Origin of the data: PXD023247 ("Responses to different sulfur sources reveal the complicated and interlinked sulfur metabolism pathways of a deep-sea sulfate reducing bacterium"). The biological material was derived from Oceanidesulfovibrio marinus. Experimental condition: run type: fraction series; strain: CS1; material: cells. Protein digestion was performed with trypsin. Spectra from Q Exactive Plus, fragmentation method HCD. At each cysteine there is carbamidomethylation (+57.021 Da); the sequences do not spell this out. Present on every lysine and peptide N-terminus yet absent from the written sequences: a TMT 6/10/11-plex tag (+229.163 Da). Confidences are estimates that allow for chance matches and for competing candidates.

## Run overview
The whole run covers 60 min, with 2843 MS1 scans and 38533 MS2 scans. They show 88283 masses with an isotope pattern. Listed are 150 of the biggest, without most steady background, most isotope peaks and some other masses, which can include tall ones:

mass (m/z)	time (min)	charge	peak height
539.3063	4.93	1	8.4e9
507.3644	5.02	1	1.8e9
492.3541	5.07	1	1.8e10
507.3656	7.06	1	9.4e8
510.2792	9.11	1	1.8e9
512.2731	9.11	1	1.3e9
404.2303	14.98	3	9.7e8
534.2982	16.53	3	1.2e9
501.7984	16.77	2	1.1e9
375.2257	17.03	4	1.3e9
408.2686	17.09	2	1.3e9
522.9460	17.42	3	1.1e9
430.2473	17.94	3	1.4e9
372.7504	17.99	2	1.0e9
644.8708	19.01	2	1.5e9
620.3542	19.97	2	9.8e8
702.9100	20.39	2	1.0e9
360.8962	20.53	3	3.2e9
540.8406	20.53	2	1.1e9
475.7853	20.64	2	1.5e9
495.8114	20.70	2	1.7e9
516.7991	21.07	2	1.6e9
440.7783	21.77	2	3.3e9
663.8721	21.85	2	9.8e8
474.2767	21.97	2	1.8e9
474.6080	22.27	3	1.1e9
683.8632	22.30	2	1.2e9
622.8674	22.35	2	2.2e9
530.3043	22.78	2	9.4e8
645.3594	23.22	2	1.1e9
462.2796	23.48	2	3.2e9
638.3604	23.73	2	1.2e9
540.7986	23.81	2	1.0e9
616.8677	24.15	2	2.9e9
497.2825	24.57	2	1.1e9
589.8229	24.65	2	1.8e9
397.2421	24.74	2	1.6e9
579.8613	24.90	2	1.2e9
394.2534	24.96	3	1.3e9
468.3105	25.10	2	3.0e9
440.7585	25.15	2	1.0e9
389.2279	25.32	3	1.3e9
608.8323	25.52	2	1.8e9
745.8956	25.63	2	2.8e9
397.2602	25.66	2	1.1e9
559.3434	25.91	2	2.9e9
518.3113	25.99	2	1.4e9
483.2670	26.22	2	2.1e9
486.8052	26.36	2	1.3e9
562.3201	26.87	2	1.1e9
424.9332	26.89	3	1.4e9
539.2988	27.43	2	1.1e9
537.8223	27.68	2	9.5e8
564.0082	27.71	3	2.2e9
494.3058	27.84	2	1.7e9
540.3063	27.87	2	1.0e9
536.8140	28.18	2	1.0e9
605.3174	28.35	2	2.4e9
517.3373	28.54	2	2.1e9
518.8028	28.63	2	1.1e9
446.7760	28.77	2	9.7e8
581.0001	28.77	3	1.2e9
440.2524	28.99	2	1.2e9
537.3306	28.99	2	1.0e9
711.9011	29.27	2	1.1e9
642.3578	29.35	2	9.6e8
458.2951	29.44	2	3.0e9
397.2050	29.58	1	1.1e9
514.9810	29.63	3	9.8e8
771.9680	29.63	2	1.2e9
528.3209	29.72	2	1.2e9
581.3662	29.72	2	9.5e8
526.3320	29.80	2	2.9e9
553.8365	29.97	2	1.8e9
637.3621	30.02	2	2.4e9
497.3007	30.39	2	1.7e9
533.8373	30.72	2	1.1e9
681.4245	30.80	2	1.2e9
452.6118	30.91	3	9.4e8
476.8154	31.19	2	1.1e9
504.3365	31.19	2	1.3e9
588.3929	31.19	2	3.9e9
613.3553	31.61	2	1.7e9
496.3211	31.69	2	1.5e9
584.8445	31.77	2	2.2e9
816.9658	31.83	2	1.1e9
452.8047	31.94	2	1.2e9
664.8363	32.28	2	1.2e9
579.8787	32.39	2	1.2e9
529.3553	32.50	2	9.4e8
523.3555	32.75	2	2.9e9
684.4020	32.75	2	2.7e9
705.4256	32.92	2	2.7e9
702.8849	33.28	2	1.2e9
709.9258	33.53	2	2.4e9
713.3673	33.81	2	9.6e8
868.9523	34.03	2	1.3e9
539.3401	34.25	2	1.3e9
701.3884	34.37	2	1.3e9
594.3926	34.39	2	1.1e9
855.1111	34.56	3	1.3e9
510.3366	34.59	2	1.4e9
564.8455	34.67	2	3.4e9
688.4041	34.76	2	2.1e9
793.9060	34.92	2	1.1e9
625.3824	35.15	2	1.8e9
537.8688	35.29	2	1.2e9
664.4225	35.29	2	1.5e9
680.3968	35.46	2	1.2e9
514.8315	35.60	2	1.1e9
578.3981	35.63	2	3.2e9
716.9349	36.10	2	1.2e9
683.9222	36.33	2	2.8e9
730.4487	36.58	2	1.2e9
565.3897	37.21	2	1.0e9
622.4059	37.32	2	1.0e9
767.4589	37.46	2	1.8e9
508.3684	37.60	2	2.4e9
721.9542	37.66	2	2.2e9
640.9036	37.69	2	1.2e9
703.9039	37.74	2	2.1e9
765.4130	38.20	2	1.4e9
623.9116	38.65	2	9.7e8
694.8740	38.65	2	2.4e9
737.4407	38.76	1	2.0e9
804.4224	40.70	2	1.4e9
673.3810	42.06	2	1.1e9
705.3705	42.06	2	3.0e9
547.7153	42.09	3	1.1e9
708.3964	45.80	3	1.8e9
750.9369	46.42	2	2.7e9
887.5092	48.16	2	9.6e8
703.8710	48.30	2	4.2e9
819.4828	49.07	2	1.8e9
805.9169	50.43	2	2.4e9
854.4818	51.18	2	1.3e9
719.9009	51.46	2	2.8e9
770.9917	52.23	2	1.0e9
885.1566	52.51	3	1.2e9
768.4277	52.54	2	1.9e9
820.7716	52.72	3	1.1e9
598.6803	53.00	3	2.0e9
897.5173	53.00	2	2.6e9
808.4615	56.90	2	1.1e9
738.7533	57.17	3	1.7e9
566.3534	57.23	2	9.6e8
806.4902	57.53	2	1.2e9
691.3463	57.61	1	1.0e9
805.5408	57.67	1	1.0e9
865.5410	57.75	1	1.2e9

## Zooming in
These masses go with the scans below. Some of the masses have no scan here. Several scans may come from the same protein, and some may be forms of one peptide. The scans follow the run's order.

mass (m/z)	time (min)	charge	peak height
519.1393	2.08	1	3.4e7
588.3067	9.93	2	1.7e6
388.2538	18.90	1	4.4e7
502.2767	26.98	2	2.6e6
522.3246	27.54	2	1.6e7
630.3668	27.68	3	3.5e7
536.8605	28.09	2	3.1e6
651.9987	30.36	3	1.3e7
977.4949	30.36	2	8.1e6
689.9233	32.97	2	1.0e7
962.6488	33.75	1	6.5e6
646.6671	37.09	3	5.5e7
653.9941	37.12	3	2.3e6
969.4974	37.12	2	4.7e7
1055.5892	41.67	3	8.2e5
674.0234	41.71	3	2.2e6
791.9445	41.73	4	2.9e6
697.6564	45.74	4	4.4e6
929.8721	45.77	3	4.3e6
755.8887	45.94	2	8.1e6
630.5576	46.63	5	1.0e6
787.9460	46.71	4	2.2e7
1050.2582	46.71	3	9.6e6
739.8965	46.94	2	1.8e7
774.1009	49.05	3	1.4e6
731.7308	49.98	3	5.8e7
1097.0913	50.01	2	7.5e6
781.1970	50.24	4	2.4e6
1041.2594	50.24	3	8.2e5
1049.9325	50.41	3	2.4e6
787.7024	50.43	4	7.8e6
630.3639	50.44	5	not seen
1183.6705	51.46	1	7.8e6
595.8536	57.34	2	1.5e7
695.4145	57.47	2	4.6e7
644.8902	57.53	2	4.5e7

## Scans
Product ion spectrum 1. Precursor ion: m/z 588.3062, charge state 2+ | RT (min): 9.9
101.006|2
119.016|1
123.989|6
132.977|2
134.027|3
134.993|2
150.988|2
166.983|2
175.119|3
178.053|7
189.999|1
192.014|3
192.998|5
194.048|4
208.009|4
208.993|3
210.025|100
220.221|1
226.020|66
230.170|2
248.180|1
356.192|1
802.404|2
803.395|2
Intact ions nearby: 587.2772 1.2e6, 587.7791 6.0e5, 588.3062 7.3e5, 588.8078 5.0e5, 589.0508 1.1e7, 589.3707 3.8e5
Assignments: 175.119 is y1 +R, 803.395 is b5, 356.192 is y3-NH3, 230.170 is tag ion
Suggested sequence: EQNMAPTR [0.65]

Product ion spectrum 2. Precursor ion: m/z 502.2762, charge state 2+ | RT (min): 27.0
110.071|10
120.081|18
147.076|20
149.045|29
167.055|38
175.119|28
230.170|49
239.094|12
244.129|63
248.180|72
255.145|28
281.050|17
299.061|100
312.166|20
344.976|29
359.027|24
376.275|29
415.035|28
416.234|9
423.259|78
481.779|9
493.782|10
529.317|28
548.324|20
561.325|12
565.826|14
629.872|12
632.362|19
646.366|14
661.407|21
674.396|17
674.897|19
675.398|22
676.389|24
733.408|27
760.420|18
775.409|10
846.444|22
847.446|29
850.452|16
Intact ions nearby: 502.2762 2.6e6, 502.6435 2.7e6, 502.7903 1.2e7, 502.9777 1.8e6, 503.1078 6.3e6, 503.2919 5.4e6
Assignments: 147.076 is y1 +Q, 244.129 is y2 +P, 561.325 is b3 +LSM, 632.362 is b4 +A, 760.420 is b5 +Q, 230.170 is tag ion
Suggested sequence: LSMAQPQ [0.50]

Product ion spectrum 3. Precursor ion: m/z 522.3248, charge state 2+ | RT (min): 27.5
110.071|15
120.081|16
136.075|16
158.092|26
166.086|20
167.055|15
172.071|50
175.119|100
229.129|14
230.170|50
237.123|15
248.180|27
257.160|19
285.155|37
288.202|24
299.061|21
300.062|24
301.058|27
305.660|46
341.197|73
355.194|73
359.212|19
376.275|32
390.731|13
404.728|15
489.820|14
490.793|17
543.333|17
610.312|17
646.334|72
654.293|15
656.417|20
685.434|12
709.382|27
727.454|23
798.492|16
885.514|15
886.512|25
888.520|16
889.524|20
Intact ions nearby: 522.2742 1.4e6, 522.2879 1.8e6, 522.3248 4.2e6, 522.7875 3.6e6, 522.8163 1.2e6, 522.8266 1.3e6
Assignments: 175.119 is y1 +R, 685.434 is y7, 359.212 is b1 +E, 543.333 is b3 +AL, 656.417 is b4 +L, 727.454 is b5 +A, 798.492 is b6 +A, 158.092 is y1-NH3, 229.129 is y2-NH3, 230.170 is tag ion
Suggested sequence: EALLAAAR [0.99]

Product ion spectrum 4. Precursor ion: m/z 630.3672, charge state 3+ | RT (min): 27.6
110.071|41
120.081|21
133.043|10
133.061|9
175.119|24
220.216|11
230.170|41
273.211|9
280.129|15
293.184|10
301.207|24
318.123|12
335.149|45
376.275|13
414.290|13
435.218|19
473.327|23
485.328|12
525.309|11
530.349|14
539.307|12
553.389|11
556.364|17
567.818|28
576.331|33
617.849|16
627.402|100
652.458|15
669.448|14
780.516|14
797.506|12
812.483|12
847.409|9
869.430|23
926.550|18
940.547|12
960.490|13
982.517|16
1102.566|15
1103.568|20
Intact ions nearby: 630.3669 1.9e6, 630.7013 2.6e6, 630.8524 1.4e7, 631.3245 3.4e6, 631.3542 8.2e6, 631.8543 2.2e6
Assignments: 376.275 is y1 +K, 473.327 is y2 +P, 530.349 is y3 +G, 627.402 is y4 +P, 812.483 is y6 +GQ, 553.389 is b3 +PLL, 652.458 is b4 +V, 780.516 is b5 +Q, 940.547 is b6 +C, 539.307 is b7 2+ +H, 567.818 is b8 2+ +G, 110.071 is imm(H), 133.043 is imm(C(cam)), 230.170 is tag ion
Suggested sequence: PLLVQCHGQPGPK [0.99]

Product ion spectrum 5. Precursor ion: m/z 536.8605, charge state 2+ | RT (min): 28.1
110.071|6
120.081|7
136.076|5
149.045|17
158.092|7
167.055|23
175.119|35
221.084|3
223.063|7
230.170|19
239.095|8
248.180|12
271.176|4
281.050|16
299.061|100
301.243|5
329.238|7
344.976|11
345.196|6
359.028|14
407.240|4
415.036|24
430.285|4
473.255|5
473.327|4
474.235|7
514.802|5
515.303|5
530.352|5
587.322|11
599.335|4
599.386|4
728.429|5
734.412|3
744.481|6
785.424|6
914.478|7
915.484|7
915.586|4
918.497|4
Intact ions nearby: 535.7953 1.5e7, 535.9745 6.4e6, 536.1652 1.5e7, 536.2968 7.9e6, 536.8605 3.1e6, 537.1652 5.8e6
Assignments: no assignments
Suggested sequence: no peptide assigned

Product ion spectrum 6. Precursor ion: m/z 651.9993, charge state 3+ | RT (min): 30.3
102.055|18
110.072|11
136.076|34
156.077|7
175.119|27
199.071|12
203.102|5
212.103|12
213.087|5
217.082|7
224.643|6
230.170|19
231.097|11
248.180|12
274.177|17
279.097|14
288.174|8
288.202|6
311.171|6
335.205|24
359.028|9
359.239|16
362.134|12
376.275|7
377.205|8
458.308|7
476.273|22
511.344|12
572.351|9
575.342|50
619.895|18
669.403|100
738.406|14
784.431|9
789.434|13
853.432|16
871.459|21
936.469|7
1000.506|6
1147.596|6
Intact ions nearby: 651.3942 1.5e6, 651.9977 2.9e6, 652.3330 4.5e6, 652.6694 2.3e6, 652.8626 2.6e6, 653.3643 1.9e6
Assignments: 175.119 is y1 +R, 288.202 is y2 +L, 359.239 is y3 +A, 458.308 is y4 +V, 572.351 is y5 +N, 669.403 is y6 +P, 335.205 is y6 2+, 784.431 is y7 +D, 871.459 is y8 +S, 1000.506 is y9 +E, 377.205 is b1 +M(ox), 476.273 is b2 +V, 575.342 is b3 +V, 738.406 is b4 +Y, 853.432 is b5 +D, 511.344 is b3-CH4SO, 789.434 is b5-CH4SO, 936.469 is b6-H2O, 199.071 is internal DT-H2O, 203.102 is internal TE-CO, 212.103 is internal PN, 213.087 is internal DP, 217.082 is internal DT, 231.097 is internal TE, 279.097 is internal YD, 311.171 is internal PNV, 102.055 is imm(E), 136.076 is imm(Y), 230.170 is tag ion
Suggested sequence: M(ox)VVYDTESDPNVALR [0.99]

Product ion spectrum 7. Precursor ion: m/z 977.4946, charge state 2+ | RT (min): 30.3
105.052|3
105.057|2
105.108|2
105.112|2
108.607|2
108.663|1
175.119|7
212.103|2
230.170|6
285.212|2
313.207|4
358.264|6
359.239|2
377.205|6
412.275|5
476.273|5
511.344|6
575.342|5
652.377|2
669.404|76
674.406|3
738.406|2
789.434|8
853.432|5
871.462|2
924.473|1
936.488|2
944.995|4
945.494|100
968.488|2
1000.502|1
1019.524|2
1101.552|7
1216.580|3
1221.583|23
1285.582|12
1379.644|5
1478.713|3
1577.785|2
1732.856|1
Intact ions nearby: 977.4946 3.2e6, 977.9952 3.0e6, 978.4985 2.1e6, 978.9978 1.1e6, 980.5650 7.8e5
The same neutral mass as scan 6, in a different charge state and at about the same time. Shared peaks include scan 6's b3, b4, b5, y1, y3, y6, y8 and y9.
Assignments: 175.119 is y1 +R, 359.239 is y3 +AL, 669.404 is y6 +PNV, 871.462 is y8 +SD, 1000.502 is y9 +E, 1101.552 is y10 +T, 1216.580 is y11 +D, 1379.644 is y12 +Y, 1478.713 is y13 +V, 1577.785 is y14 +V, 377.205 is b1 +M(ox), 476.273 is b2 +V, 575.342 is b3 +V, 738.406 is b4 +Y, 853.432 is b5 +D, 1285.582 is b9, 652.377 is y6-NH3, 412.275 is b2-CH4SO, 511.344 is b3-CH4SO, 674.406 is b4-CH4SO, 789.434 is b5-CH4SO, 1019.524 is b7-CH4SO, 1221.583 is b9-CH4SO, 945.494 is parent-CH4SO 2+, 968.488 is parent-H2O 2+, 212.103 is internal PN, 230.170 is tag ion
Suggested sequence: M(ox)VVYDTESDPNVALR [0.99]

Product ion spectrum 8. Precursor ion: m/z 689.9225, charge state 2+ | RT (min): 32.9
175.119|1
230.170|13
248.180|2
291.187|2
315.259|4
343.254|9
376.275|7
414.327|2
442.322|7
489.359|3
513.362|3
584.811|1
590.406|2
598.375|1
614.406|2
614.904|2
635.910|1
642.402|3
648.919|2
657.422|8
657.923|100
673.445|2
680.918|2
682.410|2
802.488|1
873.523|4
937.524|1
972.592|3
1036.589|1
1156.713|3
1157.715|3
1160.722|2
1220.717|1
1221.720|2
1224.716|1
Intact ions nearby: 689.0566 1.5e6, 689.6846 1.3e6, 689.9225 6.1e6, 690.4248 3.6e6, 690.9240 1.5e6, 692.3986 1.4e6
Assignments: 376.275 is y1 +K, 489.359 is y2 +L, 590.406 is y3 +T, 937.524 is y6 +AEM(ox), 1036.589 is y7 +V, 343.254 is b1 +L, 442.322 is b2 +V, 513.362 is b3 +A, 642.402 is b4 +E, 673.445 is y4-CH4SO, 802.488 is y5-CH4SO, 873.523 is y6-CH4SO, 972.592 is y7-CH4SO, 315.259 is a1, 414.327 is a2, 614.406 is a4, 657.923 is parent-CH4SO 2+, 680.918 is parent-H2O 2+, 230.170 is tag ion
Suggested sequence: LVAEM(ox)TLK [0.99]

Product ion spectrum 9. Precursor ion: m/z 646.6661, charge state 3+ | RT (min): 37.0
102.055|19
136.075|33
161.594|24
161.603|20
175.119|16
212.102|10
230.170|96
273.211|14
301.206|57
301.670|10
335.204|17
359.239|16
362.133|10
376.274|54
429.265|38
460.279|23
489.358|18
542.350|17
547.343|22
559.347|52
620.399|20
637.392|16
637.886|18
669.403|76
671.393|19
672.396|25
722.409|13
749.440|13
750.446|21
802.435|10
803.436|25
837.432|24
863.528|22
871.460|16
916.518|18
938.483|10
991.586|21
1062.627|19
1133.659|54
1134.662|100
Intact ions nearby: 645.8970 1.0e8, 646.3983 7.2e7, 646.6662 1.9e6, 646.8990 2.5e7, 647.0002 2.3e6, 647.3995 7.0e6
Compared with scan 7, the neutral mass is about 16.00 Da lighter. The peaks in common include that scan's y1, y3, y6 and y8. Shifted by that mass: that scan's b2 to 460.279, b3 to 559.347, b4 to 722.409, b5 to 837.432.
Assignments: 175.119 is y1 +R, 359.239 is y3 +AL, 669.403 is y6 +PNV, 335.204 is y6 2+, 871.460 is y8 +SD, 460.279 is b2 +MV, 559.347 is b3 +V, 722.409 is b4 +Y, 837.432 is b5 +D, 938.483 is b6 +T, 102.055 is imm(E), 136.075 is imm(Y), 230.170 is tag ion
Suggested sequence: MVVYDTESDPNVALR [0.99]
Likely also present: AQLEMLK, charge 2, m/z 645.90; its peaks: 376.274 is y1, 429.265 is b2, 489.358 is y2, 542.350 is b3, 620.399 is y3, 671.393 is b4, 749.440 is y4, 802.435 is b5

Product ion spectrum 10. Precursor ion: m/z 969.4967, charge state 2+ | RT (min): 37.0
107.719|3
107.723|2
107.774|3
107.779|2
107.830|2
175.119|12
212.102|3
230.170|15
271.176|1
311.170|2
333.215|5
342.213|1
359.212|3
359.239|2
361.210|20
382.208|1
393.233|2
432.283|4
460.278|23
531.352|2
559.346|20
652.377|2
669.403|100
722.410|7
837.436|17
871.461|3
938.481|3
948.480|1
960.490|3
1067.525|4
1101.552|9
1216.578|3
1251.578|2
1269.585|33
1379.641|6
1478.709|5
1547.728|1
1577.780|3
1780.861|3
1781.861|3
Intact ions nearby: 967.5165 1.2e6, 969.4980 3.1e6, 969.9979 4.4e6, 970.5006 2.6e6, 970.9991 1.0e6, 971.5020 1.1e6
Same neutral mass as scan 9, in a different charge state and at about the same time. The peaks in common include that scan's b3, b4, b5, b6, y1, y3, y6 and y8.
Assignments: 175.119 is y1 +R, 359.239 is y3 +AL, 669.403 is y6 +PNV, 871.461 is y8 +SD, 1101.552 is y10 +TE, 1216.578 is y11 +D, 1379.641 is y12 +Y, 1478.709 is y13 +V, 1577.780 is y14 +V, 361.210 is b1 +M, 460.278 is b2 +V, 559.346 is b3 +V, 722.410 is b4 +Y, 837.436 is b5 +D, 938.481 is b6 +T, 1067.525 is b7 +E, 1269.585 is b9 +SD, 271.176 is y2-NH3, 342.213 is y3-NH3, 652.377 is y6-NH3, 1251.578 is b9-H2O, 333.215 is a1, 432.283 is a2, 531.352 is a3, 960.490 is parent-H2O 2+, 212.102 is internal PN, 311.170 is internal PNV, 382.208 is internal PNVA, 230.170 is tag ion
Suggested sequence: MVVYDTESDPNVALR [0.99]

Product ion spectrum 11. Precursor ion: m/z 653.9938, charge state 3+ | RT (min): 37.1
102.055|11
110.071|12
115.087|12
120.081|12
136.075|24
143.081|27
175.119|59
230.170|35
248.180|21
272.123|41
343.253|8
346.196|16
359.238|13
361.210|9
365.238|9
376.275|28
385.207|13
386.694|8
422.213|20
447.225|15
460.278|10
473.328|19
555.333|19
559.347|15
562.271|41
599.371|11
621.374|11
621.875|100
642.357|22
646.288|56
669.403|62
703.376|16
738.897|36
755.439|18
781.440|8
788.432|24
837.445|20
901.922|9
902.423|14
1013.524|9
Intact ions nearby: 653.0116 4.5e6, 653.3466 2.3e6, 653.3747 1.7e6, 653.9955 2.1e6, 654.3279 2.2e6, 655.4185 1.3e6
Compared with scan 10, the neutral mass is about 21.98 Da heavier. Recurring here: scan 10's b1, b2, b3, y1, y3 and y6.
Assignments: 175.119 is y1 +R, 359.238 is y3 +AL, 669.403 is y6 +PNV, 562.271 is y10 2+, 361.210 is b1 +M, 460.278 is b2 +V, 559.347 is b3 +V, 136.075 is imm(Y), 230.170 is tag ion
Suggested sequence: MVVYDTESDPNVALR plus a sodium ion in place of a proton (+21.982 Da), site not determined [0.90]

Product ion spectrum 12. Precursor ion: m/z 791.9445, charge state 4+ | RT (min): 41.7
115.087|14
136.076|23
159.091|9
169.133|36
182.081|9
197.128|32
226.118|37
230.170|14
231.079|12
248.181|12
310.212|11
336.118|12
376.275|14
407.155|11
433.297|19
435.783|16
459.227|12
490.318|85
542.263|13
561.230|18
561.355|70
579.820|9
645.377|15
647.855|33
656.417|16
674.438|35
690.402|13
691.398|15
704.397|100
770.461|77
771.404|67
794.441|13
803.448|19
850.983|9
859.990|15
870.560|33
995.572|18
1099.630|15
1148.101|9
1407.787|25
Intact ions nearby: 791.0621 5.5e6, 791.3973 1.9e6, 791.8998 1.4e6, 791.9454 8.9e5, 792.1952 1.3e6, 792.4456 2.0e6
Assignments: 376.275 is y1 +K, 433.297 is y2 +G, 490.318 is y3 +G, 561.355 is y4 +A, 674.438 is y5 +I, 870.560 is y7 +PV, 435.783 is y7 2+, 1099.630 is y10 +GGD, 647.855 is b7 2+, 1407.787 is b8 +I, 704.397 is b8 2+, 803.448 is b10 2+ +PT, 859.990 is b11 2+ +I, 1148.101 is b17 2+, 794.441 is b10-H2O 2+, 850.983 is b11-H2O 2+, 169.133 is internal PV-CO, 197.128 is internal PV, 310.212 is internal PVI, 459.227 is internal PTIM(ox), 136.076 is imm(Y), 230.170 is tag ion
Suggested sequence: KYTEEQGIPTIM(ox)TVGGDPVIAGGK [0.90]

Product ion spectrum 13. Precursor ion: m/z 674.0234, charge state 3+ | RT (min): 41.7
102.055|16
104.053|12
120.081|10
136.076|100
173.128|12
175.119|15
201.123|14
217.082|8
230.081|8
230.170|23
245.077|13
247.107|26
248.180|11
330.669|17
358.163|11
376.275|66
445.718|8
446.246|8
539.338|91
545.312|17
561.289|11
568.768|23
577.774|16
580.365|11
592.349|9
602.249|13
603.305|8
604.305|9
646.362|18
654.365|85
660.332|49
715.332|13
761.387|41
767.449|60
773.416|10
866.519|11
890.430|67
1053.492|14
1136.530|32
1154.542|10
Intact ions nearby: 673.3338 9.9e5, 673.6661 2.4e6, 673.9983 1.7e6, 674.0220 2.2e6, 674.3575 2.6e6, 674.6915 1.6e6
Assignments: 376.275 is y1 +K, 539.338 is y2 +Y, 654.365 is y3 +D, 767.449 is y4 +L, 866.519 is y5 +V, 446.246 is b2 +TD, 545.312 is b3 +V, 646.362 is b4 +T, 761.387 is b5 +D, 890.430 is b6 +E, 1053.492 is b7 +Y, 1154.542 is b8 +T, 1136.530 is b8-H2O, 173.128 is internal VT-CO, 201.123 is internal VT, 217.082 is internal TD, 245.077 is internal DE, 102.055 is imm(E), 136.076 is imm(Y), 230.170 is tag ion
Suggested sequence: TDVTDEYTVLDYK [0.99]

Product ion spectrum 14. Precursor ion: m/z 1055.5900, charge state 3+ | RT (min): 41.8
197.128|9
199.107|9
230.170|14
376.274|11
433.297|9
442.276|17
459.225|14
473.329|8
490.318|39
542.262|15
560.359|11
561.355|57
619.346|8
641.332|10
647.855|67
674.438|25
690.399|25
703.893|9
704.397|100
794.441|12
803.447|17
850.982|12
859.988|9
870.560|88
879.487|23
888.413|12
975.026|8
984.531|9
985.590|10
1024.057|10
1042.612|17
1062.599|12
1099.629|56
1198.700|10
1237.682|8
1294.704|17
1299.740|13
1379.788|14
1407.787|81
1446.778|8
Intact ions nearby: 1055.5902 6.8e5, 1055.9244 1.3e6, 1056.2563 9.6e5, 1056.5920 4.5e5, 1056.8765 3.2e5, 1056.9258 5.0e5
The same neutral mass as scan 12, at another charge and at about the same time. Shared peaks include scan 12's b11 2+, y1, y2, y3, y4, y5, y7 and y10.
Assignments: 376.274 is y1 +K, 433.297 is y2 +G, 490.318 is y3 +G, 561.355 is y4 +A, 674.438 is y5 +I, 870.560 is y7 +PV, 985.590 is y8 +D, 1042.612 is y9 +G, 1099.629 is y10 +G, 1198.700 is y11 +V, 1299.740 is y12 +T, 1446.778 is y13 +M(ox), 879.487 is y16 2+ +PTI, 1237.682 is b6, 619.346 is b6 2+, 1294.704 is b7 +G, 647.855 is b7 2+, 1407.787 is b8 +I, 704.397 is b8 2+, 803.447 is b10 2+ +PT, 859.988 is b11 2+ +I, 794.441 is b10-H2O 2+, 850.982 is b11-H2O 2+, 975.026 is b13-H2O 2+, 1379.788 is a8, 197.128 is internal PV, 199.107 is internal PT, 459.225 is internal PTIM(ox), 230.170 is tag ion
Suggested sequence: KYTEEQGIPTIM(ox)TVGGDPVIAGGK [0.99]

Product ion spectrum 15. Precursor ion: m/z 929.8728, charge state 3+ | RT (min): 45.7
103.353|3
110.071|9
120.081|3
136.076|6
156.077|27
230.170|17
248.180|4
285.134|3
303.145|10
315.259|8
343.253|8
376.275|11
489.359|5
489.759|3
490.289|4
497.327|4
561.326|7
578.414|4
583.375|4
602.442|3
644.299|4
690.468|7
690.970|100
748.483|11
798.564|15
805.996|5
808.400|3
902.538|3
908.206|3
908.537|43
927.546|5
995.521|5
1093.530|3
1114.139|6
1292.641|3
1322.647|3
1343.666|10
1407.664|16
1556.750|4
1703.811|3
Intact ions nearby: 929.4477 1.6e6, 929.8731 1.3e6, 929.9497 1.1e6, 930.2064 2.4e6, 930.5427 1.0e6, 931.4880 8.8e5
Assignments: 376.275 is y1 +K, 489.359 is y2 +L, 602.442 is y3 +I, 798.564 is y5 +PV, 578.414 is y6 2+ +K, 690.970 is y8 2+ +PQ, 748.483 is y9 2+ +D, 805.996 is y10 2+ +D, 1114.139 is y16 2+, 343.253 is b1 +I, 490.289 is b2 +M(ox), 561.326 is b3 +A, 1292.641 is b10, 1407.664 is b11 +D, 995.521 is b14 2+ +PQK, 497.327 is b3-CH4SO, 927.546 is b7-CH4SO, 1343.666 is b11-CH4SO, 315.259 is a1, 908.537 is parent-CH4SO 3+, 583.375 is internal PQK, 136.076 is imm(Y), 230.170 is tag ion
Suggested sequence: IM(ox)APGYLADDDPQKPVILK [0.99]

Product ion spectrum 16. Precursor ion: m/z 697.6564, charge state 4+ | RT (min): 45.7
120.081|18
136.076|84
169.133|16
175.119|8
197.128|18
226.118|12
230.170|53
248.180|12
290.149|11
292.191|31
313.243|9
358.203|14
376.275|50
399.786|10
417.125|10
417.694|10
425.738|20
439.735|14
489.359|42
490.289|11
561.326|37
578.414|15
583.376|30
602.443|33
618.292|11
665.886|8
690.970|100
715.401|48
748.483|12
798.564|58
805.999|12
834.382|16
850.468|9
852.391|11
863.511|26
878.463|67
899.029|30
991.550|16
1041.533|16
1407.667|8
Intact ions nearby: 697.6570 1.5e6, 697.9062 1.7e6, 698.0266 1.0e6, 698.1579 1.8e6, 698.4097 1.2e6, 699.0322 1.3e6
Same neutral mass as scan 15, at another charge and at about the same time. The peaks in common include that scan's y1, y2, y3, y5, y6 2+, y8 2+, y9 2+ and y10 2+.
Assignments: 376.275 is y1 +K, 489.359 is y2 +L, 602.443 is y3 +I, 798.564 is y5 +PV, 399.786 is y5 2+, 578.414 is y6 2+ +K, 690.970 is y8 2+ +PQ, 748.483 is y9 2+ +D, 805.999 is y10 2+ +D, 863.511 is y11 2+ +D, 899.029 is y12 2+ +A, 490.289 is b2 +IM(ox), 561.326 is b3 +A, 715.401 is b5 +PG, 878.463 is b6 +Y, 991.550 is b7 +L, 1407.667 is b11, 850.468 is a6, 169.133 is internal PV-CO, 197.128 is internal PV, 226.118 is internal PQ, 417.125 is internal ADDD, 583.376 is internal PQK, 136.076 is imm(Y), 230.170 is tag ion
Suggested sequence: IM(ox)APGYLADDDPQKPVILK [0.99]

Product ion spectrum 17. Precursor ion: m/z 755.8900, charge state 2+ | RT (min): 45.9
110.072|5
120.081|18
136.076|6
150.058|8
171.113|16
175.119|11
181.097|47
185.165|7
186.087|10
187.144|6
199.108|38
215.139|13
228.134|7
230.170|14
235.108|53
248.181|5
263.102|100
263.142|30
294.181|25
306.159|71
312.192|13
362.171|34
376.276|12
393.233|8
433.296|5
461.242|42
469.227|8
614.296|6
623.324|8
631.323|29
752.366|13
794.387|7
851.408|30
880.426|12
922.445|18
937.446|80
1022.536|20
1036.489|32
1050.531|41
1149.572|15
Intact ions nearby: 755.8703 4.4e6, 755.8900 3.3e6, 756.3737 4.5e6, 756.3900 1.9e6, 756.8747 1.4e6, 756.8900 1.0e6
Assignments: 150.058 is y1 +M, 263.142 is y2 +I, 461.242 is y4 +PT, 393.233 is b1 +Y, 623.324 is b3 +TE, 752.366 is b4 +E, 880.426 is b5 +Q, 937.446 is b6 +G, 1050.531 is b7 +I, 1022.536 is a7, 294.181 is internal IPT-H2O, 312.192 is internal IPT, 136.076 is imm(Y), 230.170 is tag ion
Suggested sequence: YTEEQGIPTIM [0.99]

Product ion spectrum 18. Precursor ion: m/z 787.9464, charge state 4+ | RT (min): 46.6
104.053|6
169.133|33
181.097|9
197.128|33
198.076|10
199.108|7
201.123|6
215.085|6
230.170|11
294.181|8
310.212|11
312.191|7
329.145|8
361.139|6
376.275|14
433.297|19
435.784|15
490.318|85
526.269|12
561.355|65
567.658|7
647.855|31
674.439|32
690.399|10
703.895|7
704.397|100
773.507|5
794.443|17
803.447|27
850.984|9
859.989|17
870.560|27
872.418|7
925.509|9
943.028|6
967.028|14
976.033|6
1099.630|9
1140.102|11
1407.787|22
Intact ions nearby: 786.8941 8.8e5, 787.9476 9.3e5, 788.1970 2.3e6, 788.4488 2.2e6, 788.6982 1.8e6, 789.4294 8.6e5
Against scan 14, the neutral mass is about 15.99 Da lighter. The peaks in common include scan 14's b11 2+, y1, y2, y3, y4, y5, y7 and y10.
Assignments: 376.275 is y1 +K, 433.297 is y2 +G, 490.318 is y3 +G, 561.355 is y4 +A, 674.439 is y5 +I, 773.507 is y6 +V, 870.560 is y7 +P, 435.784 is y7 2+, 1099.630 is y10 +GGD, 647.855 is b7 2+, 1407.787 is b8 +I, 704.397 is b8 2+, 803.447 is b10 2+ +PT, 859.989 is b11 2+ +I, 925.509 is b12 2+ +M, 976.033 is b13 2+ +T, 1140.102 is b17 2+, 794.443 is b10-H2O 2+, 850.984 is b11-H2O 2+, 967.028 is b13-H2O 2+, 169.133 is internal PV-CO, 181.097 is internal PT-H2O, 197.128 is internal PV, 199.108 is internal PT, 201.123 is internal TV, 294.181 is internal IPT-H2O, 310.212 is internal PVI, 312.191 is internal IPT, 329.145 is internal VGGD, 104.053 is imm(M), 230.170 is tag ion
Suggested sequence: KYTEEQGIPTIMTVGGDPVIAGGK [0.99]

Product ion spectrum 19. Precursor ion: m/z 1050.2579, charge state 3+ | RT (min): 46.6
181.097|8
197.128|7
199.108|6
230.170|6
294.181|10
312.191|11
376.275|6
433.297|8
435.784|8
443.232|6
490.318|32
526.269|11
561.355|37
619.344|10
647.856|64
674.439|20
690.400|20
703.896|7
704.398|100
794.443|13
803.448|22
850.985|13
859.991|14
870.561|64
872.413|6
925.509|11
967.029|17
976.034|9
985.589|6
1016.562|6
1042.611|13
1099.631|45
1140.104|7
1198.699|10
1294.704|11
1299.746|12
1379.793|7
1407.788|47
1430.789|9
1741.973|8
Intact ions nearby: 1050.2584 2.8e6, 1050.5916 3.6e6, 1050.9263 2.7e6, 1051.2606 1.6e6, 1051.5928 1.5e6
Same neutral mass as scan 18, in a different charge state and at about the same time. Shared peaks include scan 18's y1, y2, y3, y4, y5, y7, y7 2+ and y10.
Assignments: 376.275 is y1 +K, 433.297 is y2 +G, 490.318 is y3 +G, 561.355 is y4 +A, 674.439 is y5 +I, 870.561 is y7 +PV, 435.784 is y7 2+, 985.589 is y8 +D, 1042.611 is y9 +G, 1099.631 is y10 +G, 1198.699 is y11 +V, 1299.746 is y12 +T, 1430.789 is y13 +M, 1741.973 is y16 +PTI, 619.344 is b6 2+, 1294.704 is b7 +G, 647.856 is b7 2+, 1407.788 is b8 +I, 704.398 is b8 2+, 803.448 is b10 2+ +PT, 859.991 is b11 2+ +I, 925.509 is b12 2+ +M, 976.034 is b13 2+ +T, 1140.104 is b17 2+, 794.443 is b10-H2O 2+, 850.985 is b11-H2O 2+, 967.029 is b13-H2O 2+, 1016.562 is b14-H2O 2+, 1379.793 is a8, 181.097 is internal PT-H2O, 197.128 is internal PV, 199.108 is internal PT, 294.181 is internal IPT-H2O, 312.191 is internal IPT, 443.232 is internal PTIM, 230.170 is tag ion
Suggested sequence: KYTEEQGIPTIMTVGGDPVIAGGK [0.99]

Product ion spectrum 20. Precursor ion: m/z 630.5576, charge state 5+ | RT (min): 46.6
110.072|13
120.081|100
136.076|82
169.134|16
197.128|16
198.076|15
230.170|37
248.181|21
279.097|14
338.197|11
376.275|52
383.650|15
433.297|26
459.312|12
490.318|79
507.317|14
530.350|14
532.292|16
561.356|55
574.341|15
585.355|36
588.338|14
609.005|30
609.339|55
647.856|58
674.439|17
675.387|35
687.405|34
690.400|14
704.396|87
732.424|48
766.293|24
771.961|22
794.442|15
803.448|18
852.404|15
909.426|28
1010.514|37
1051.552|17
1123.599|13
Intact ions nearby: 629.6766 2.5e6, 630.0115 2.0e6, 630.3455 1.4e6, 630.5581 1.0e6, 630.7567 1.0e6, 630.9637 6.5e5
Same neutral mass as scan 19, in a different charge state and at about the same time. Recurring here: scan 19's b7 2+, b8 2+, b10 2+, y1, y2, y3, y4 and y5.
Assignments: 376.275 is y1 +K, 433.297 is y2 +G, 490.318 is y3 +G, 561.356 is y4 +A, 674.439 is y5 +I, 647.856 is b7 2+, 704.396 is b8 2+ +I, 803.448 is b10 2+ +PT, 794.442 is b10-H2O 2+, 136.076 is imm(Y), 230.170 is tag ion
Suggested sequence: KYTEEQGIPTIMTVGGDPVIAGGK [0.90]

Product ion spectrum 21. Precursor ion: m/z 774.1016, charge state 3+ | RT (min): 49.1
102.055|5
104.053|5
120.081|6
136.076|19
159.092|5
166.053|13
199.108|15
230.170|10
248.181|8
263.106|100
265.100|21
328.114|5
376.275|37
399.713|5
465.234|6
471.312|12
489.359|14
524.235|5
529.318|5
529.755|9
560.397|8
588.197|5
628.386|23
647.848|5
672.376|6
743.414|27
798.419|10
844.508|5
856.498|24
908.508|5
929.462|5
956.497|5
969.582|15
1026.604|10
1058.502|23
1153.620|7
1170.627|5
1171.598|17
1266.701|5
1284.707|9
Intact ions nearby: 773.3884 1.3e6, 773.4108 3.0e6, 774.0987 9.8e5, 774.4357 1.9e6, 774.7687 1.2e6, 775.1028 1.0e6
Assignments: 376.275 is y1 +K, 489.359 is y2 +I, 560.397 is y3 +A, 908.508 is y7, 647.848 is y11 2+, 672.376 is b4, 743.414 is b5 +A, 856.498 is b6 +I, 969.582 is b7 +I, 1026.604 is b8 +G, 844.508 is y7-CH4SO, 104.053 is imm(M), 230.170 is tag ion
Suggested sequence: DDVLAIIGPTSTGSGM(ox)AIK [0.99]

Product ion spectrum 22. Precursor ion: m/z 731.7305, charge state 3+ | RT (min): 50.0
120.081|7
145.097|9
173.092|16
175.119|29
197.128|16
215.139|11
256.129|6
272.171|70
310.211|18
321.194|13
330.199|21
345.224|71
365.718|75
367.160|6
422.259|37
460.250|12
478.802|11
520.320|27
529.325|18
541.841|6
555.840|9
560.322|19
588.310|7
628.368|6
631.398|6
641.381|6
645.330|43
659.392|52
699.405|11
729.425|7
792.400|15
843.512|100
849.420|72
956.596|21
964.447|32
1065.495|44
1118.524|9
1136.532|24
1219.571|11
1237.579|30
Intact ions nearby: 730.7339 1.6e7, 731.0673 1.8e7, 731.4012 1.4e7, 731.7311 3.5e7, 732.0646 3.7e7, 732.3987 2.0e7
Assignments: 175.119 is y1 +R, 345.224 is y3 +GL, 460.250 is y4 +D, 588.310 is y5 +Q, 645.330 is y6 +G, 792.400 is y7 +F, 849.420 is y8 +G, 964.447 is y9 +D, 1065.495 is y10 +T, 1136.532 is y11 +A, 1237.579 is y12 +T, 560.322 is b4, 659.392 is b5 +V, 843.512 is b7 +AL, 956.596 is b8 +L, 1118.524 is y11-H2O, 1219.571 is y12-H2O, 641.381 is b5-H2O, 631.398 is a5, 145.097 is internal TA-CO, 173.092 is internal TA, 197.128 is internal LT-H2O, 215.139 is internal LT, 120.081 is imm(F)
Suggested sequence: GVSSVALLTATDGFGQDGLR [0.99]

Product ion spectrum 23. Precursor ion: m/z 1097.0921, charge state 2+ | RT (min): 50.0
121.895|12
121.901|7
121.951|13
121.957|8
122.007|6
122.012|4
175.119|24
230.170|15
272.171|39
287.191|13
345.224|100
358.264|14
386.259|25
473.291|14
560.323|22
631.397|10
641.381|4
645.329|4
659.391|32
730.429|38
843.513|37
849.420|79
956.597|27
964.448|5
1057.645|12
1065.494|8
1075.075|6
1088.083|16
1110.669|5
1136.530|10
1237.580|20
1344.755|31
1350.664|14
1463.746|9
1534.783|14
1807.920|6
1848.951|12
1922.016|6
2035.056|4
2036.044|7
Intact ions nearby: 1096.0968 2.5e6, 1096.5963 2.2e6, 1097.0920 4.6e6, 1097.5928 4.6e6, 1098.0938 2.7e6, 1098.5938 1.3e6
The same neutral mass as scan 22, at another charge and at about the same time. Shared peaks include that scan's y1, y3, y6, y8, y9, y10, y11 and y12.
Assignments: 175.119 is y1 +R, 345.224 is y3 +GL, 645.329 is y6 +GQD, 849.420 is y8 +GF, 964.448 is y9 +D, 1065.494 is y10 +T, 1136.530 is y11 +A, 1237.580 is y12 +T, 1350.664 is y13 +L, 1463.746 is y14 +L, 1534.783 is y15 +A, 1807.920 is y18 +SSV, 287.191 is b1 +G, 386.259 is b2 +V, 473.291 is b3 +S, 560.323 is b4 +S, 659.391 is b5 +V, 730.429 is b6 +A, 843.513 is b7 +L, 956.597 is b8 +L, 1057.645 is b9 +T, 1344.755 is b12 +ATD, 1848.951 is b17, 641.381 is b5-H2O, 1110.669 is b10-H2O, 358.264 is a2, 631.397 is a5, 1088.083 is parent-H2O 2+, 230.170 is tag ion
Suggested sequence: GVSSVALLTATDGFGQDGLR [0.99]

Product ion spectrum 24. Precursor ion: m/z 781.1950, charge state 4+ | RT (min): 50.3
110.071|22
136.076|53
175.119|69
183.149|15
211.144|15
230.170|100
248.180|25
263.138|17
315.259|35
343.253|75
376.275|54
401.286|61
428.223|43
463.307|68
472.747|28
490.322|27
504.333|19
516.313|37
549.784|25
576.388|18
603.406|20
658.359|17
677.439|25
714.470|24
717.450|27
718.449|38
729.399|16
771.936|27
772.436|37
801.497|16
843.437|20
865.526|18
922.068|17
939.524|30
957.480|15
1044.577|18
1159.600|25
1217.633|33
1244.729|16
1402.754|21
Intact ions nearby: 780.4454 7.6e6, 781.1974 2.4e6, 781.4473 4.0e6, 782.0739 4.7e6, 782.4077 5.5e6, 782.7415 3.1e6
Assignments: 376.275 is y1 +K, 463.307 is y2 +S, 576.388 is y3 +L, 677.439 is y4 +T, 1244.729 is y9, 801.497 is y10 2+ +K, 865.526 is y11 2+ +Q, 922.068 is y12 2+ +L, 658.359 is b4, 729.399 is b5 +A, 939.524 is b14 2+, 136.076 is imm(Y), 230.170 is tag ion
Suggested sequence: DEALASGAATYLQKPIDIETLSK [0.99]

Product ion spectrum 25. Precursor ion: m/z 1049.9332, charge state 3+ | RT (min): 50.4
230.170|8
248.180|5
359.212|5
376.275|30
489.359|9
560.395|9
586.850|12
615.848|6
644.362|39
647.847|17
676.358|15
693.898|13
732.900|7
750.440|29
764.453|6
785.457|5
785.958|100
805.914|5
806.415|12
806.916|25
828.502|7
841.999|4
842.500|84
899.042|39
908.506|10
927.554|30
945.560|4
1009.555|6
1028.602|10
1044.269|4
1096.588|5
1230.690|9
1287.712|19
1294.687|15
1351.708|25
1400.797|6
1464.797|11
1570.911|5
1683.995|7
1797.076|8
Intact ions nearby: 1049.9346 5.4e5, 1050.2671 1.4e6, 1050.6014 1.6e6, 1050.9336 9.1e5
Against scan 21, the neutral mass is about 827.49 Da heavier. The peaks in common include that scan's y1, y2, y3, y7 and y11 2+. Shifted by that mass: scan 21's b5 to 1570.911 (b10 here), b6 to 1683.995 (b11 here), b7 to 1797.076 (b12 here).
Assignments: 376.275 is y1 +K, 489.359 is y2 +I, 560.395 is y3 +A, 764.453 is y5 +GM(ox), 908.506 is y7 +GS, 1009.555 is y8 +T, 1096.588 is y9 +S, 1294.687 is y11 +PT, 647.847 is y11 2+, 1351.708 is y12 +G, 676.358 is y12 2+, 1464.797 is y13 +I, 732.900 is y13 2+, 359.212 is b1 +E, 586.850 is b6 2+, 1287.712 is b7 +D, 644.362 is b7 2+, 693.898 is b8 2+ +V, 750.440 is b9 2+ +L, 1570.911 is b10 +A, 785.958 is b10 2+, 1683.995 is b11 +I, 842.500 is b11 2+, 1797.076 is b12 +I, 899.042 is b12 2+, 927.554 is b13 2+ +G, 945.560 is y8-CH4SO, 1230.690 is y11-CH4SO, 615.848 is y11-CH4SO 2+, 1400.797 is y13-CH4SO, 1028.602 is parent-CH4SO 3+, 230.170 is tag ion
Suggested sequence: ELVEKDDVLAIIGPTSTGSGM(ox)AIK [0.99]

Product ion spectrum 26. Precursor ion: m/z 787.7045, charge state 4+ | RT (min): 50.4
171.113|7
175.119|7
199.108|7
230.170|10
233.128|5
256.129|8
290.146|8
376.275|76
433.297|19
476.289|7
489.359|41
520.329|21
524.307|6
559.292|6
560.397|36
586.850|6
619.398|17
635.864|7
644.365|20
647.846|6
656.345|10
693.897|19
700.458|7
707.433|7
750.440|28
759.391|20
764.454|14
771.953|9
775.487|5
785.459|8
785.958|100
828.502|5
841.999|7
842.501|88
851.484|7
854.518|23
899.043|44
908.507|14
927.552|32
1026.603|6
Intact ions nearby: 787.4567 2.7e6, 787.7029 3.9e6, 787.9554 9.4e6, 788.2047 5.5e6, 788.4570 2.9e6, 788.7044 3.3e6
Same neutral mass as scan 25, at another charge and at about the same time. Recurring here: that scan's b12 2+, b13 2+, y1, y2, y3, y5, y7 and y11 2+.
Assignments: 376.275 is y1 +K, 489.359 is y2 +I, 560.397 is y3 +A, 707.433 is y4 +M(ox), 764.454 is y5 +G, 851.484 is y6 +S, 908.507 is y7 +G, 647.846 is y11 2+, 586.850 is b6 2+, 644.365 is b7 2+ +D, 693.897 is b8 2+ +V, 750.440 is b9 2+ +L, 785.958 is b10 2+ +A, 842.501 is b11 2+ +I, 899.043 is b12 2+ +I, 927.552 is b13 2+ +G, 1026.603 is b15 2+ +PT, 700.458 is y5-CH4SO, 520.329 is b5-H2O 2+, 171.113 is internal IG, 199.108 is internal PT, 256.129 is internal GPT, 230.170 is tag ion
Suggested sequence: ELVEKDDVLAIIGPTSTGSGM(ox)AIK [0.99]

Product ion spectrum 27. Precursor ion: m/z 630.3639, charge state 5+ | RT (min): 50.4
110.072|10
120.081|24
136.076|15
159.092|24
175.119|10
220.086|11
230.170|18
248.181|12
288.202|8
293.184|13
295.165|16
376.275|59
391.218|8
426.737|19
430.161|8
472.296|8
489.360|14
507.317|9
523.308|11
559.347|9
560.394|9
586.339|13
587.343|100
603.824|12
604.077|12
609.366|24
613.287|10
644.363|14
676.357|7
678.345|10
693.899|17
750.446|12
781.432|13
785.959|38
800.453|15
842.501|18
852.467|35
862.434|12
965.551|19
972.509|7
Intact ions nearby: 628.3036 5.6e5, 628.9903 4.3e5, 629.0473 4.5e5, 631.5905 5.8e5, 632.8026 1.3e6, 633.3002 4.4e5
Same neutral mass as scan 25, at another charge and at about the same time. Shared peaks include that scan's b8 2+, b9 2+, b10 2+, b11 2+, y1, y2, y3 and y12 2+.
Assignments: 376.275 is y1 +K, 489.360 is y2 +I, 560.394 is y3 +A, 676.357 is y12 2+, 472.296 is b2 +EL, 644.363 is b7 2+, 693.899 is b8 2+ +V, 750.446 is b9 2+ +L, 785.959 is b10 2+ +A, 842.501 is b11 2+ +I, 230.170 is tag ion
Suggested sequence: ELVEKDDVLAIIGPTSTGSGM(ox)AIK [0.90]

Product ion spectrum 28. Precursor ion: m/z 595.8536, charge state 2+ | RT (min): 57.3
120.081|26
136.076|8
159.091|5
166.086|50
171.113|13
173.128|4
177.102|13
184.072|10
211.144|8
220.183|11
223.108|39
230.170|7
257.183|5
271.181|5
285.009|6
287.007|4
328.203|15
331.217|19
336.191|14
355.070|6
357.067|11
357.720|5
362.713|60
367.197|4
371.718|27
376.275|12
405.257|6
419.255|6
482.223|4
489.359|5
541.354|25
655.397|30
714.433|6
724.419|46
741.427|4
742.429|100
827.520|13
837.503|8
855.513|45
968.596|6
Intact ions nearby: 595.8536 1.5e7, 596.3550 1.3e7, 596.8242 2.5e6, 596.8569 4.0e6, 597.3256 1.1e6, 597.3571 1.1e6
Assignments: 166.086 is y1 +F, 223.108 is y2 +G, 336.191 is y3 +L, 331.217 is b1 +T, 541.354 is b3 +PL, 655.397 is b4 +N, 742.429 is b5 +S, 855.513 is b6 +I, 968.596 is b7 +L, 724.419 is b5-H2O, 837.503 is b6-H2O, 714.433 is a5, 827.520 is a6, 171.113 is internal LG, 211.144 is internal PL, 120.081 is imm(F), 230.170 is tag ion
Suggested sequence: TPLNSILGF [0.99]

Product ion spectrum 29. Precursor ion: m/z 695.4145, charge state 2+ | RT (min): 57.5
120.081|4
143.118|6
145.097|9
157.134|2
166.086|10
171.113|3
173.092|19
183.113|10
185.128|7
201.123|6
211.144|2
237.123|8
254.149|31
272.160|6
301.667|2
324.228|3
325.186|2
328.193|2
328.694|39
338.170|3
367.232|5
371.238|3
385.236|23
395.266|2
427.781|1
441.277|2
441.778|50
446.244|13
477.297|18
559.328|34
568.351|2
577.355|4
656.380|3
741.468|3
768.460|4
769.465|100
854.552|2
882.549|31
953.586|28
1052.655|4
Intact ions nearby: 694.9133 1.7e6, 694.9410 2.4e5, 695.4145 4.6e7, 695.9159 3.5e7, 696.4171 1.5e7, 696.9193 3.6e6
Assignments: 166.086 is y1 +F, 237.123 is y2 +A, 338.170 is y3 +T, 446.244 is b2 +TD, 559.328 is b3 +I, 656.380 is b4 +P, 769.465 is b5 +I, 882.549 is b6 +I, 953.586 is b7 +A, 1052.655 is b8 +V, 741.468 is a5, 854.552 is a6, 143.118 is internal AV-CO, 145.097 is internal TA-CO, 157.134 is internal IA-CO, 171.113 is internal AV, 173.092 is internal TA, 183.113 is internal VT-H2O, 185.128 is internal IA, 201.123 is internal VT, 211.144 is internal IP, 254.149 is internal AVT-H2O, 272.160 is internal AVT, 324.228 is internal IPI, 395.266 is internal PIIA, 120.081 is imm(F)
Suggested sequence: TDIPIIAVTAF [0.99]

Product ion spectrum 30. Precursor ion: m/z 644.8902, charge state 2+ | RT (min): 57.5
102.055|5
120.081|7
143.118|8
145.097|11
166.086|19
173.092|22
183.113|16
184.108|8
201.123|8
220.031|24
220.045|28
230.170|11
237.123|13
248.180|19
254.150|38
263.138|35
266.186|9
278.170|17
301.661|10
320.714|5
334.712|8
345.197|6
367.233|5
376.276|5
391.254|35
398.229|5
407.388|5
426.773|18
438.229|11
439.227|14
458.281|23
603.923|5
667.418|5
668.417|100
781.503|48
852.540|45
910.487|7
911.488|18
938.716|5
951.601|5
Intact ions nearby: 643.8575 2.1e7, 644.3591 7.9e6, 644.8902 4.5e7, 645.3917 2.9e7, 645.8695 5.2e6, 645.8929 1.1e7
Against scan 29, this peptide measures about 101.05 Da lighter. Shared peaks include scan 29's y1 and y2. Shifted by that mass: scan 29's b2 to 345.197 (b1 here), b3 to 458.281 (b2 here), b5 to 668.417 (b4 here), b6 to 781.503 (b5 here), b7 to 852.540 (b6 here).
Assignments: 166.086 is y1 +F, 237.123 is y2 +A, 345.197 is b1 +D, 458.281 is b2 +I, 668.417 is b4 +PI, 781.503 is b5 +I, 852.540 is b6 +A, 951.601 is b7 +V, 120.081 is imm(F), 230.170 is tag ion
Suggested sequence: DIPIIAVTAF [0.99]

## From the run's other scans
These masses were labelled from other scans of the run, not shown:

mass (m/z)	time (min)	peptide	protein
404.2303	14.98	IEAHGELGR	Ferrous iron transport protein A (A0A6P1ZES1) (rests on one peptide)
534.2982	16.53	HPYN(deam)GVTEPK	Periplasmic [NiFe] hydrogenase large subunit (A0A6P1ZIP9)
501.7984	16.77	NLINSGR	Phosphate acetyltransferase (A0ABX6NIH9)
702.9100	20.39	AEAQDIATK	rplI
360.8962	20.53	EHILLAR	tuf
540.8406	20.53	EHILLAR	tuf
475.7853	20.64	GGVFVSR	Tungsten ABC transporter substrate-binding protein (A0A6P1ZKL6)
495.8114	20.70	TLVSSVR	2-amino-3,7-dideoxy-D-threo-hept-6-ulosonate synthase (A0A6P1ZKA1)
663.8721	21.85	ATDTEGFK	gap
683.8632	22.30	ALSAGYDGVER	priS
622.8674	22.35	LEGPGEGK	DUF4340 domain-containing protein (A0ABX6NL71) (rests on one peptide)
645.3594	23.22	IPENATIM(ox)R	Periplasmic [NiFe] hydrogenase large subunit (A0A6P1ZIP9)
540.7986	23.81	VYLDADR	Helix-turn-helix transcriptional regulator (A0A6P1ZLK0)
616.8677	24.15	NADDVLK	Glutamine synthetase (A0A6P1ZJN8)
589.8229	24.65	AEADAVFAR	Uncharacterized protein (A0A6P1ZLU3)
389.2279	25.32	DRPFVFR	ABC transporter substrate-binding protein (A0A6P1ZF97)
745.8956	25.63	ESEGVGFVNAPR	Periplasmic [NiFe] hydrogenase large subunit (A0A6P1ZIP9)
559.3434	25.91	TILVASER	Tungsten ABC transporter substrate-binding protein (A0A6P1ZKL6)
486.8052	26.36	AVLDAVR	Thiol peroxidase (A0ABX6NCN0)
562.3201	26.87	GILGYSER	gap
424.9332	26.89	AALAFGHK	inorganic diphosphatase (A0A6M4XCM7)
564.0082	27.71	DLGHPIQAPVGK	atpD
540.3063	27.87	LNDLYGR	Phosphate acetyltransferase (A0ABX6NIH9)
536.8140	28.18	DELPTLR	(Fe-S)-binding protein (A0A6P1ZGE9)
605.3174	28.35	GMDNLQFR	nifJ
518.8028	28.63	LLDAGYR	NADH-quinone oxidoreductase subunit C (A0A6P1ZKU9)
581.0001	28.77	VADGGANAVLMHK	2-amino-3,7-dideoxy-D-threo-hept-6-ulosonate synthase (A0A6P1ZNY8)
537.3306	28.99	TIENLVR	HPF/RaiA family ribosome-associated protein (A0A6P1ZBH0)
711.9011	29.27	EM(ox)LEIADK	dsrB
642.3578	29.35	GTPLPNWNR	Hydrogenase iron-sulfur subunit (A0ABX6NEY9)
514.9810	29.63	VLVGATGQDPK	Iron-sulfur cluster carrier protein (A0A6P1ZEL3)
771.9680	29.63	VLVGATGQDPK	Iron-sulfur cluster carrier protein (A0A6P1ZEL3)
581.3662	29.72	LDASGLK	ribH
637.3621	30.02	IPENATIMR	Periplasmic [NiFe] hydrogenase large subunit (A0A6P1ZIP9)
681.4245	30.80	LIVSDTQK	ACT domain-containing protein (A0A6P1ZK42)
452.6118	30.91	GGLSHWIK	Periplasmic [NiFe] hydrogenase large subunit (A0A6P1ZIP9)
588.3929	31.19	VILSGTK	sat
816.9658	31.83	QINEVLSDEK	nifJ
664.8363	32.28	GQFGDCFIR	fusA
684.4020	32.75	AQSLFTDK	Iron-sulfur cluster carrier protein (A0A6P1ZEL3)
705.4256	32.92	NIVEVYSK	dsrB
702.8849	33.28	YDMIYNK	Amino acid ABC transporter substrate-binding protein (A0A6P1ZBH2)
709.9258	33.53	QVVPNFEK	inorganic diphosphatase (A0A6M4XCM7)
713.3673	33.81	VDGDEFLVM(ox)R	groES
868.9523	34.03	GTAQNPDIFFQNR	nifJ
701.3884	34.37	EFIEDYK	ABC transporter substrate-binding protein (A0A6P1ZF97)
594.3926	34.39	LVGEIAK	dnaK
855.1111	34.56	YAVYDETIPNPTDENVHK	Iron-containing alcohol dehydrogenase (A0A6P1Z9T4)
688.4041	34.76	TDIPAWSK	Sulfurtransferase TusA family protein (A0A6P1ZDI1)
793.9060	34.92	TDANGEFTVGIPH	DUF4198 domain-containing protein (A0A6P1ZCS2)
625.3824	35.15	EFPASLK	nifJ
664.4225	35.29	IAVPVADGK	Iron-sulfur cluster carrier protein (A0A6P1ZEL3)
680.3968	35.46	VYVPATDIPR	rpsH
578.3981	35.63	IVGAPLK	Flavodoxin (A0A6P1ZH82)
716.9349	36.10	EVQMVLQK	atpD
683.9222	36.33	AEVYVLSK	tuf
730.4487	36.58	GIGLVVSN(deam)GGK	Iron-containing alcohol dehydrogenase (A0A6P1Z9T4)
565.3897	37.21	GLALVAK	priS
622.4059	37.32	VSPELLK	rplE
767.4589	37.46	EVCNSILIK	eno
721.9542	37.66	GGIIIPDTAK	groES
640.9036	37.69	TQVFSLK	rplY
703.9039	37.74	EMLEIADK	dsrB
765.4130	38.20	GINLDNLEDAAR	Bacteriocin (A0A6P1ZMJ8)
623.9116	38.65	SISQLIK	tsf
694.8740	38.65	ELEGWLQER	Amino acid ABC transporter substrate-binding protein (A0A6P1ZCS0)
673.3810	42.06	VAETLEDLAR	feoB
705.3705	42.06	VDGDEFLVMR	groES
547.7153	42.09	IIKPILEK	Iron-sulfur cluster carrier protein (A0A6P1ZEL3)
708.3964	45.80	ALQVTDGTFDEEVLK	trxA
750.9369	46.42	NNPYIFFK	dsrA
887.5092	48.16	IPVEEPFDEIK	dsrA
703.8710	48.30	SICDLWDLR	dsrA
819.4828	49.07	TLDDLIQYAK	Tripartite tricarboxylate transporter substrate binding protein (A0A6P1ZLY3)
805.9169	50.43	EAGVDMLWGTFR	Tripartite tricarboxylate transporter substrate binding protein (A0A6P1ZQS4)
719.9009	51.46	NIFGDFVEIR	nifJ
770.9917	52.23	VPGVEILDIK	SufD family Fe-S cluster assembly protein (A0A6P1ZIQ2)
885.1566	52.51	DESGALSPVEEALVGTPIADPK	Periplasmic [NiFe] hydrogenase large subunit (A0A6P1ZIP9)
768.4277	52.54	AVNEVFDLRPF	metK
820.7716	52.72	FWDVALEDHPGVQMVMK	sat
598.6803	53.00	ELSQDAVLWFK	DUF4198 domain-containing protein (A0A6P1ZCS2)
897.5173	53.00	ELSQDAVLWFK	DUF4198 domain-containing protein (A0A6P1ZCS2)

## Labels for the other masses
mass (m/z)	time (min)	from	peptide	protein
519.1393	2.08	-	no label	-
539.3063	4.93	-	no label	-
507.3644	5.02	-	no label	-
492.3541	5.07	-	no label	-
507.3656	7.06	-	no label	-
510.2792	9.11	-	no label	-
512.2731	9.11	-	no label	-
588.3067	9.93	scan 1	EQNMAPTR (uncertain)	histidine kinase (A0ABX6NJA9), if the peptide is right
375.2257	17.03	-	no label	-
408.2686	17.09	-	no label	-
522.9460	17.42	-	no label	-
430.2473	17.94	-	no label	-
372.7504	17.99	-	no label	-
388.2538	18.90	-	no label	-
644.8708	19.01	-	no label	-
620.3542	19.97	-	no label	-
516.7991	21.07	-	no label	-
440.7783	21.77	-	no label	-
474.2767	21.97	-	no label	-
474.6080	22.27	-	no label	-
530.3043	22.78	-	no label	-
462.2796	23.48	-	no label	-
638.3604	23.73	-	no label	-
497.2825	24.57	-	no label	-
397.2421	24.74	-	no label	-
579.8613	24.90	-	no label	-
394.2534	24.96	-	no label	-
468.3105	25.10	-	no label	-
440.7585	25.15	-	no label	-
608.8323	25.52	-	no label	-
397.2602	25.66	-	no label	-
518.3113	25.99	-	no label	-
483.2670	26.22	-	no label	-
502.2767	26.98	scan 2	LSMAQPQ (uncertain)	ABC transporter substrate-binding protein (A0ABX6NKN9), if the peptide is right
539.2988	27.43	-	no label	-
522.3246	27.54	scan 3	EALLAAAR	histidine kinase (A0ABX6NJA9)
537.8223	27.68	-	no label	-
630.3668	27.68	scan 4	PLLVQCHGQPGPK	ABC transporter substrate-binding protein (A0ABX6NKN9)
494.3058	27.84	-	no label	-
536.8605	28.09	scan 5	no label	-
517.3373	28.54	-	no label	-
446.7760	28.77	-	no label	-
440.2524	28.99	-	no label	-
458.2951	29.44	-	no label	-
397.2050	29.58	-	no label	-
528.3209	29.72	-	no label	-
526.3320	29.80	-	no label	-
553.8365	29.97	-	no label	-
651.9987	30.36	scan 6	M(ox)VVYDTESDPNVALR	ABC transporter substrate-binding protein (A0ABX6NKN9)
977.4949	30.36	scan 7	M(ox)VVYDTESDPNVALR	ABC transporter substrate-binding protein (A0ABX6NKN9)
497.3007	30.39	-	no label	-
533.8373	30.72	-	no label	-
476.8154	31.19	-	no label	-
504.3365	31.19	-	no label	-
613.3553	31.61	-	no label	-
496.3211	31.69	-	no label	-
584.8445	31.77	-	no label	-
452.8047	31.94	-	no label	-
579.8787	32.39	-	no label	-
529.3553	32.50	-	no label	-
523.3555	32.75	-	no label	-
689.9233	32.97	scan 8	LVAEM(ox)TLK	ABC transporter substrate-binding protein (A0ABX6NKN9)
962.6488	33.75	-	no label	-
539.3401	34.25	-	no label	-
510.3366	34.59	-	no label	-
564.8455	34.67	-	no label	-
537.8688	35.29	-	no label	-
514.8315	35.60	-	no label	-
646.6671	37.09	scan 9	MVVYDTESDPNVALR	ABC transporter substrate-binding protein (A0ABX6NKN9)
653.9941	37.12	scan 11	MVVYDTESDPNVALR with a sodium ion in place of a proton (+21.982 Da) (unlocalised)	ABC transporter substrate-binding protein (A0ABX6NKN9)
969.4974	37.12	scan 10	MVVYDTESDPNVALR	ABC transporter substrate-binding protein (A0ABX6NKN9)
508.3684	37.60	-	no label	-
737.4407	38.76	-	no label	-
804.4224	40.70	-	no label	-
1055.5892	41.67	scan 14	KYTEEQGIPTIM(ox)TVGGDPVIAGGK	ABC transporter substrate-binding protein (A0ABX6NKN9)
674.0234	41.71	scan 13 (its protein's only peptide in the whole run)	TDVTDEYTVLDYK	Outer membrane lipoprotein-sorting protein (A0ABX6NJH0) (rests on one peptide)
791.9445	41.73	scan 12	KYTEEQGIPTIM(ox)TVGGDPVIAGGK	ABC transporter substrate-binding protein (A0ABX6NKN9)
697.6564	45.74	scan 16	IM(ox)APGYLADDDPQKPVILK	ABC transporter substrate-binding protein (A0ABX6NKN9)
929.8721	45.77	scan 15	IM(ox)APGYLADDDPQKPVILK	ABC transporter substrate-binding protein (A0ABX6NKN9)
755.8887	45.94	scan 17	YTEEQGIPTIM	ABC transporter substrate-binding protein (A0ABX6NKN9)
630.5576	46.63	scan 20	KYTEEQGIPTIMTVGGDPVIAGGK	ABC transporter substrate-binding protein (A0ABX6NKN9)
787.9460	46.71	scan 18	KYTEEQGIPTIMTVGGDPVIAGGK	ABC transporter substrate-binding protein (A0ABX6NKN9)
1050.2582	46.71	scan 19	KYTEEQGIPTIMTVGGDPVIAGGK	ABC transporter substrate-binding protein (A0ABX6NKN9)
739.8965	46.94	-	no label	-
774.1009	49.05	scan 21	DDVLAIIGPTSTGSGM(ox)AIK	ABC transporter substrate-binding protein (A0ABX6NKN9)
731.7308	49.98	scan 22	GVSSVALLTATDGFGQDGLR	ABC transporter substrate-binding protein (A0ABX6NKN9)
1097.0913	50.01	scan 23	GVSSVALLTATDGFGQDGLR	ABC transporter substrate-binding protein (A0ABX6NKN9)
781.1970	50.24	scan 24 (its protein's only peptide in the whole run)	DEALASGAATYLQKPIDIETLSK	Response regulator (A0A6P1ZB02) (rests on one peptide)
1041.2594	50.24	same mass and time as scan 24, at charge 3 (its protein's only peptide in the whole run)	DEALASGAATYLQKPIDIETLSK	Response regulator (A0A6P1ZB02) (rests on one peptide)
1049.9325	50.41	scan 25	ELVEKDDVLAIIGPTSTGSGM(ox)AIK	ABC transporter substrate-binding protein (A0ABX6NKN9)
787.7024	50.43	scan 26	ELVEKDDVLAIIGPTSTGSGM(ox)AIK	ABC transporter substrate-binding protein (A0ABX6NKN9)
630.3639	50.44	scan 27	ELVEKDDVLAIIGPTSTGSGM(ox)AIK	ABC transporter substrate-binding protein (A0ABX6NKN9)
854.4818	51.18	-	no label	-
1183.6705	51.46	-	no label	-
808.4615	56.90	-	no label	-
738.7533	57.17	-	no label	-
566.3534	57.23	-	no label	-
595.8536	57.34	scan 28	TPLNSILGF	histidine kinase (A0ABX6NJA9)
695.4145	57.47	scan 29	TDIPIIAVTAF	histidine kinase (A0ABX6NJA9)
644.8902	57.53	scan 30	DIPIIAVTAF	histidine kinase (A0ABX6NJA9)
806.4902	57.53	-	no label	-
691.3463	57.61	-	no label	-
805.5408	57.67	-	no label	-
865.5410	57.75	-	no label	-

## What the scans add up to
- Scans 3, 28, 29 and 30: 4 peptides of histidine kinase (E8L03_18165, A0ABX6NJA9). These scans cover residues 54-61, 422-430 and 734-744 of its 800 residues. Scan 1 may belong here too.
- Scans 4, 6, 7, 8, 9, 10, 11, 12, 14, 15, 16, 17, 18, 19, 20, 21, 22, 23, 25, 26 and 27: 9 peptides of ABC transporter substrate-binding protein (E8L03_15205, A0ABX6NKN9). These scans cover residues 49-56, 71-85, 89-136, 165-184, 249-261 and 280-298 of its 389 residues. Scan 2 may belong here too.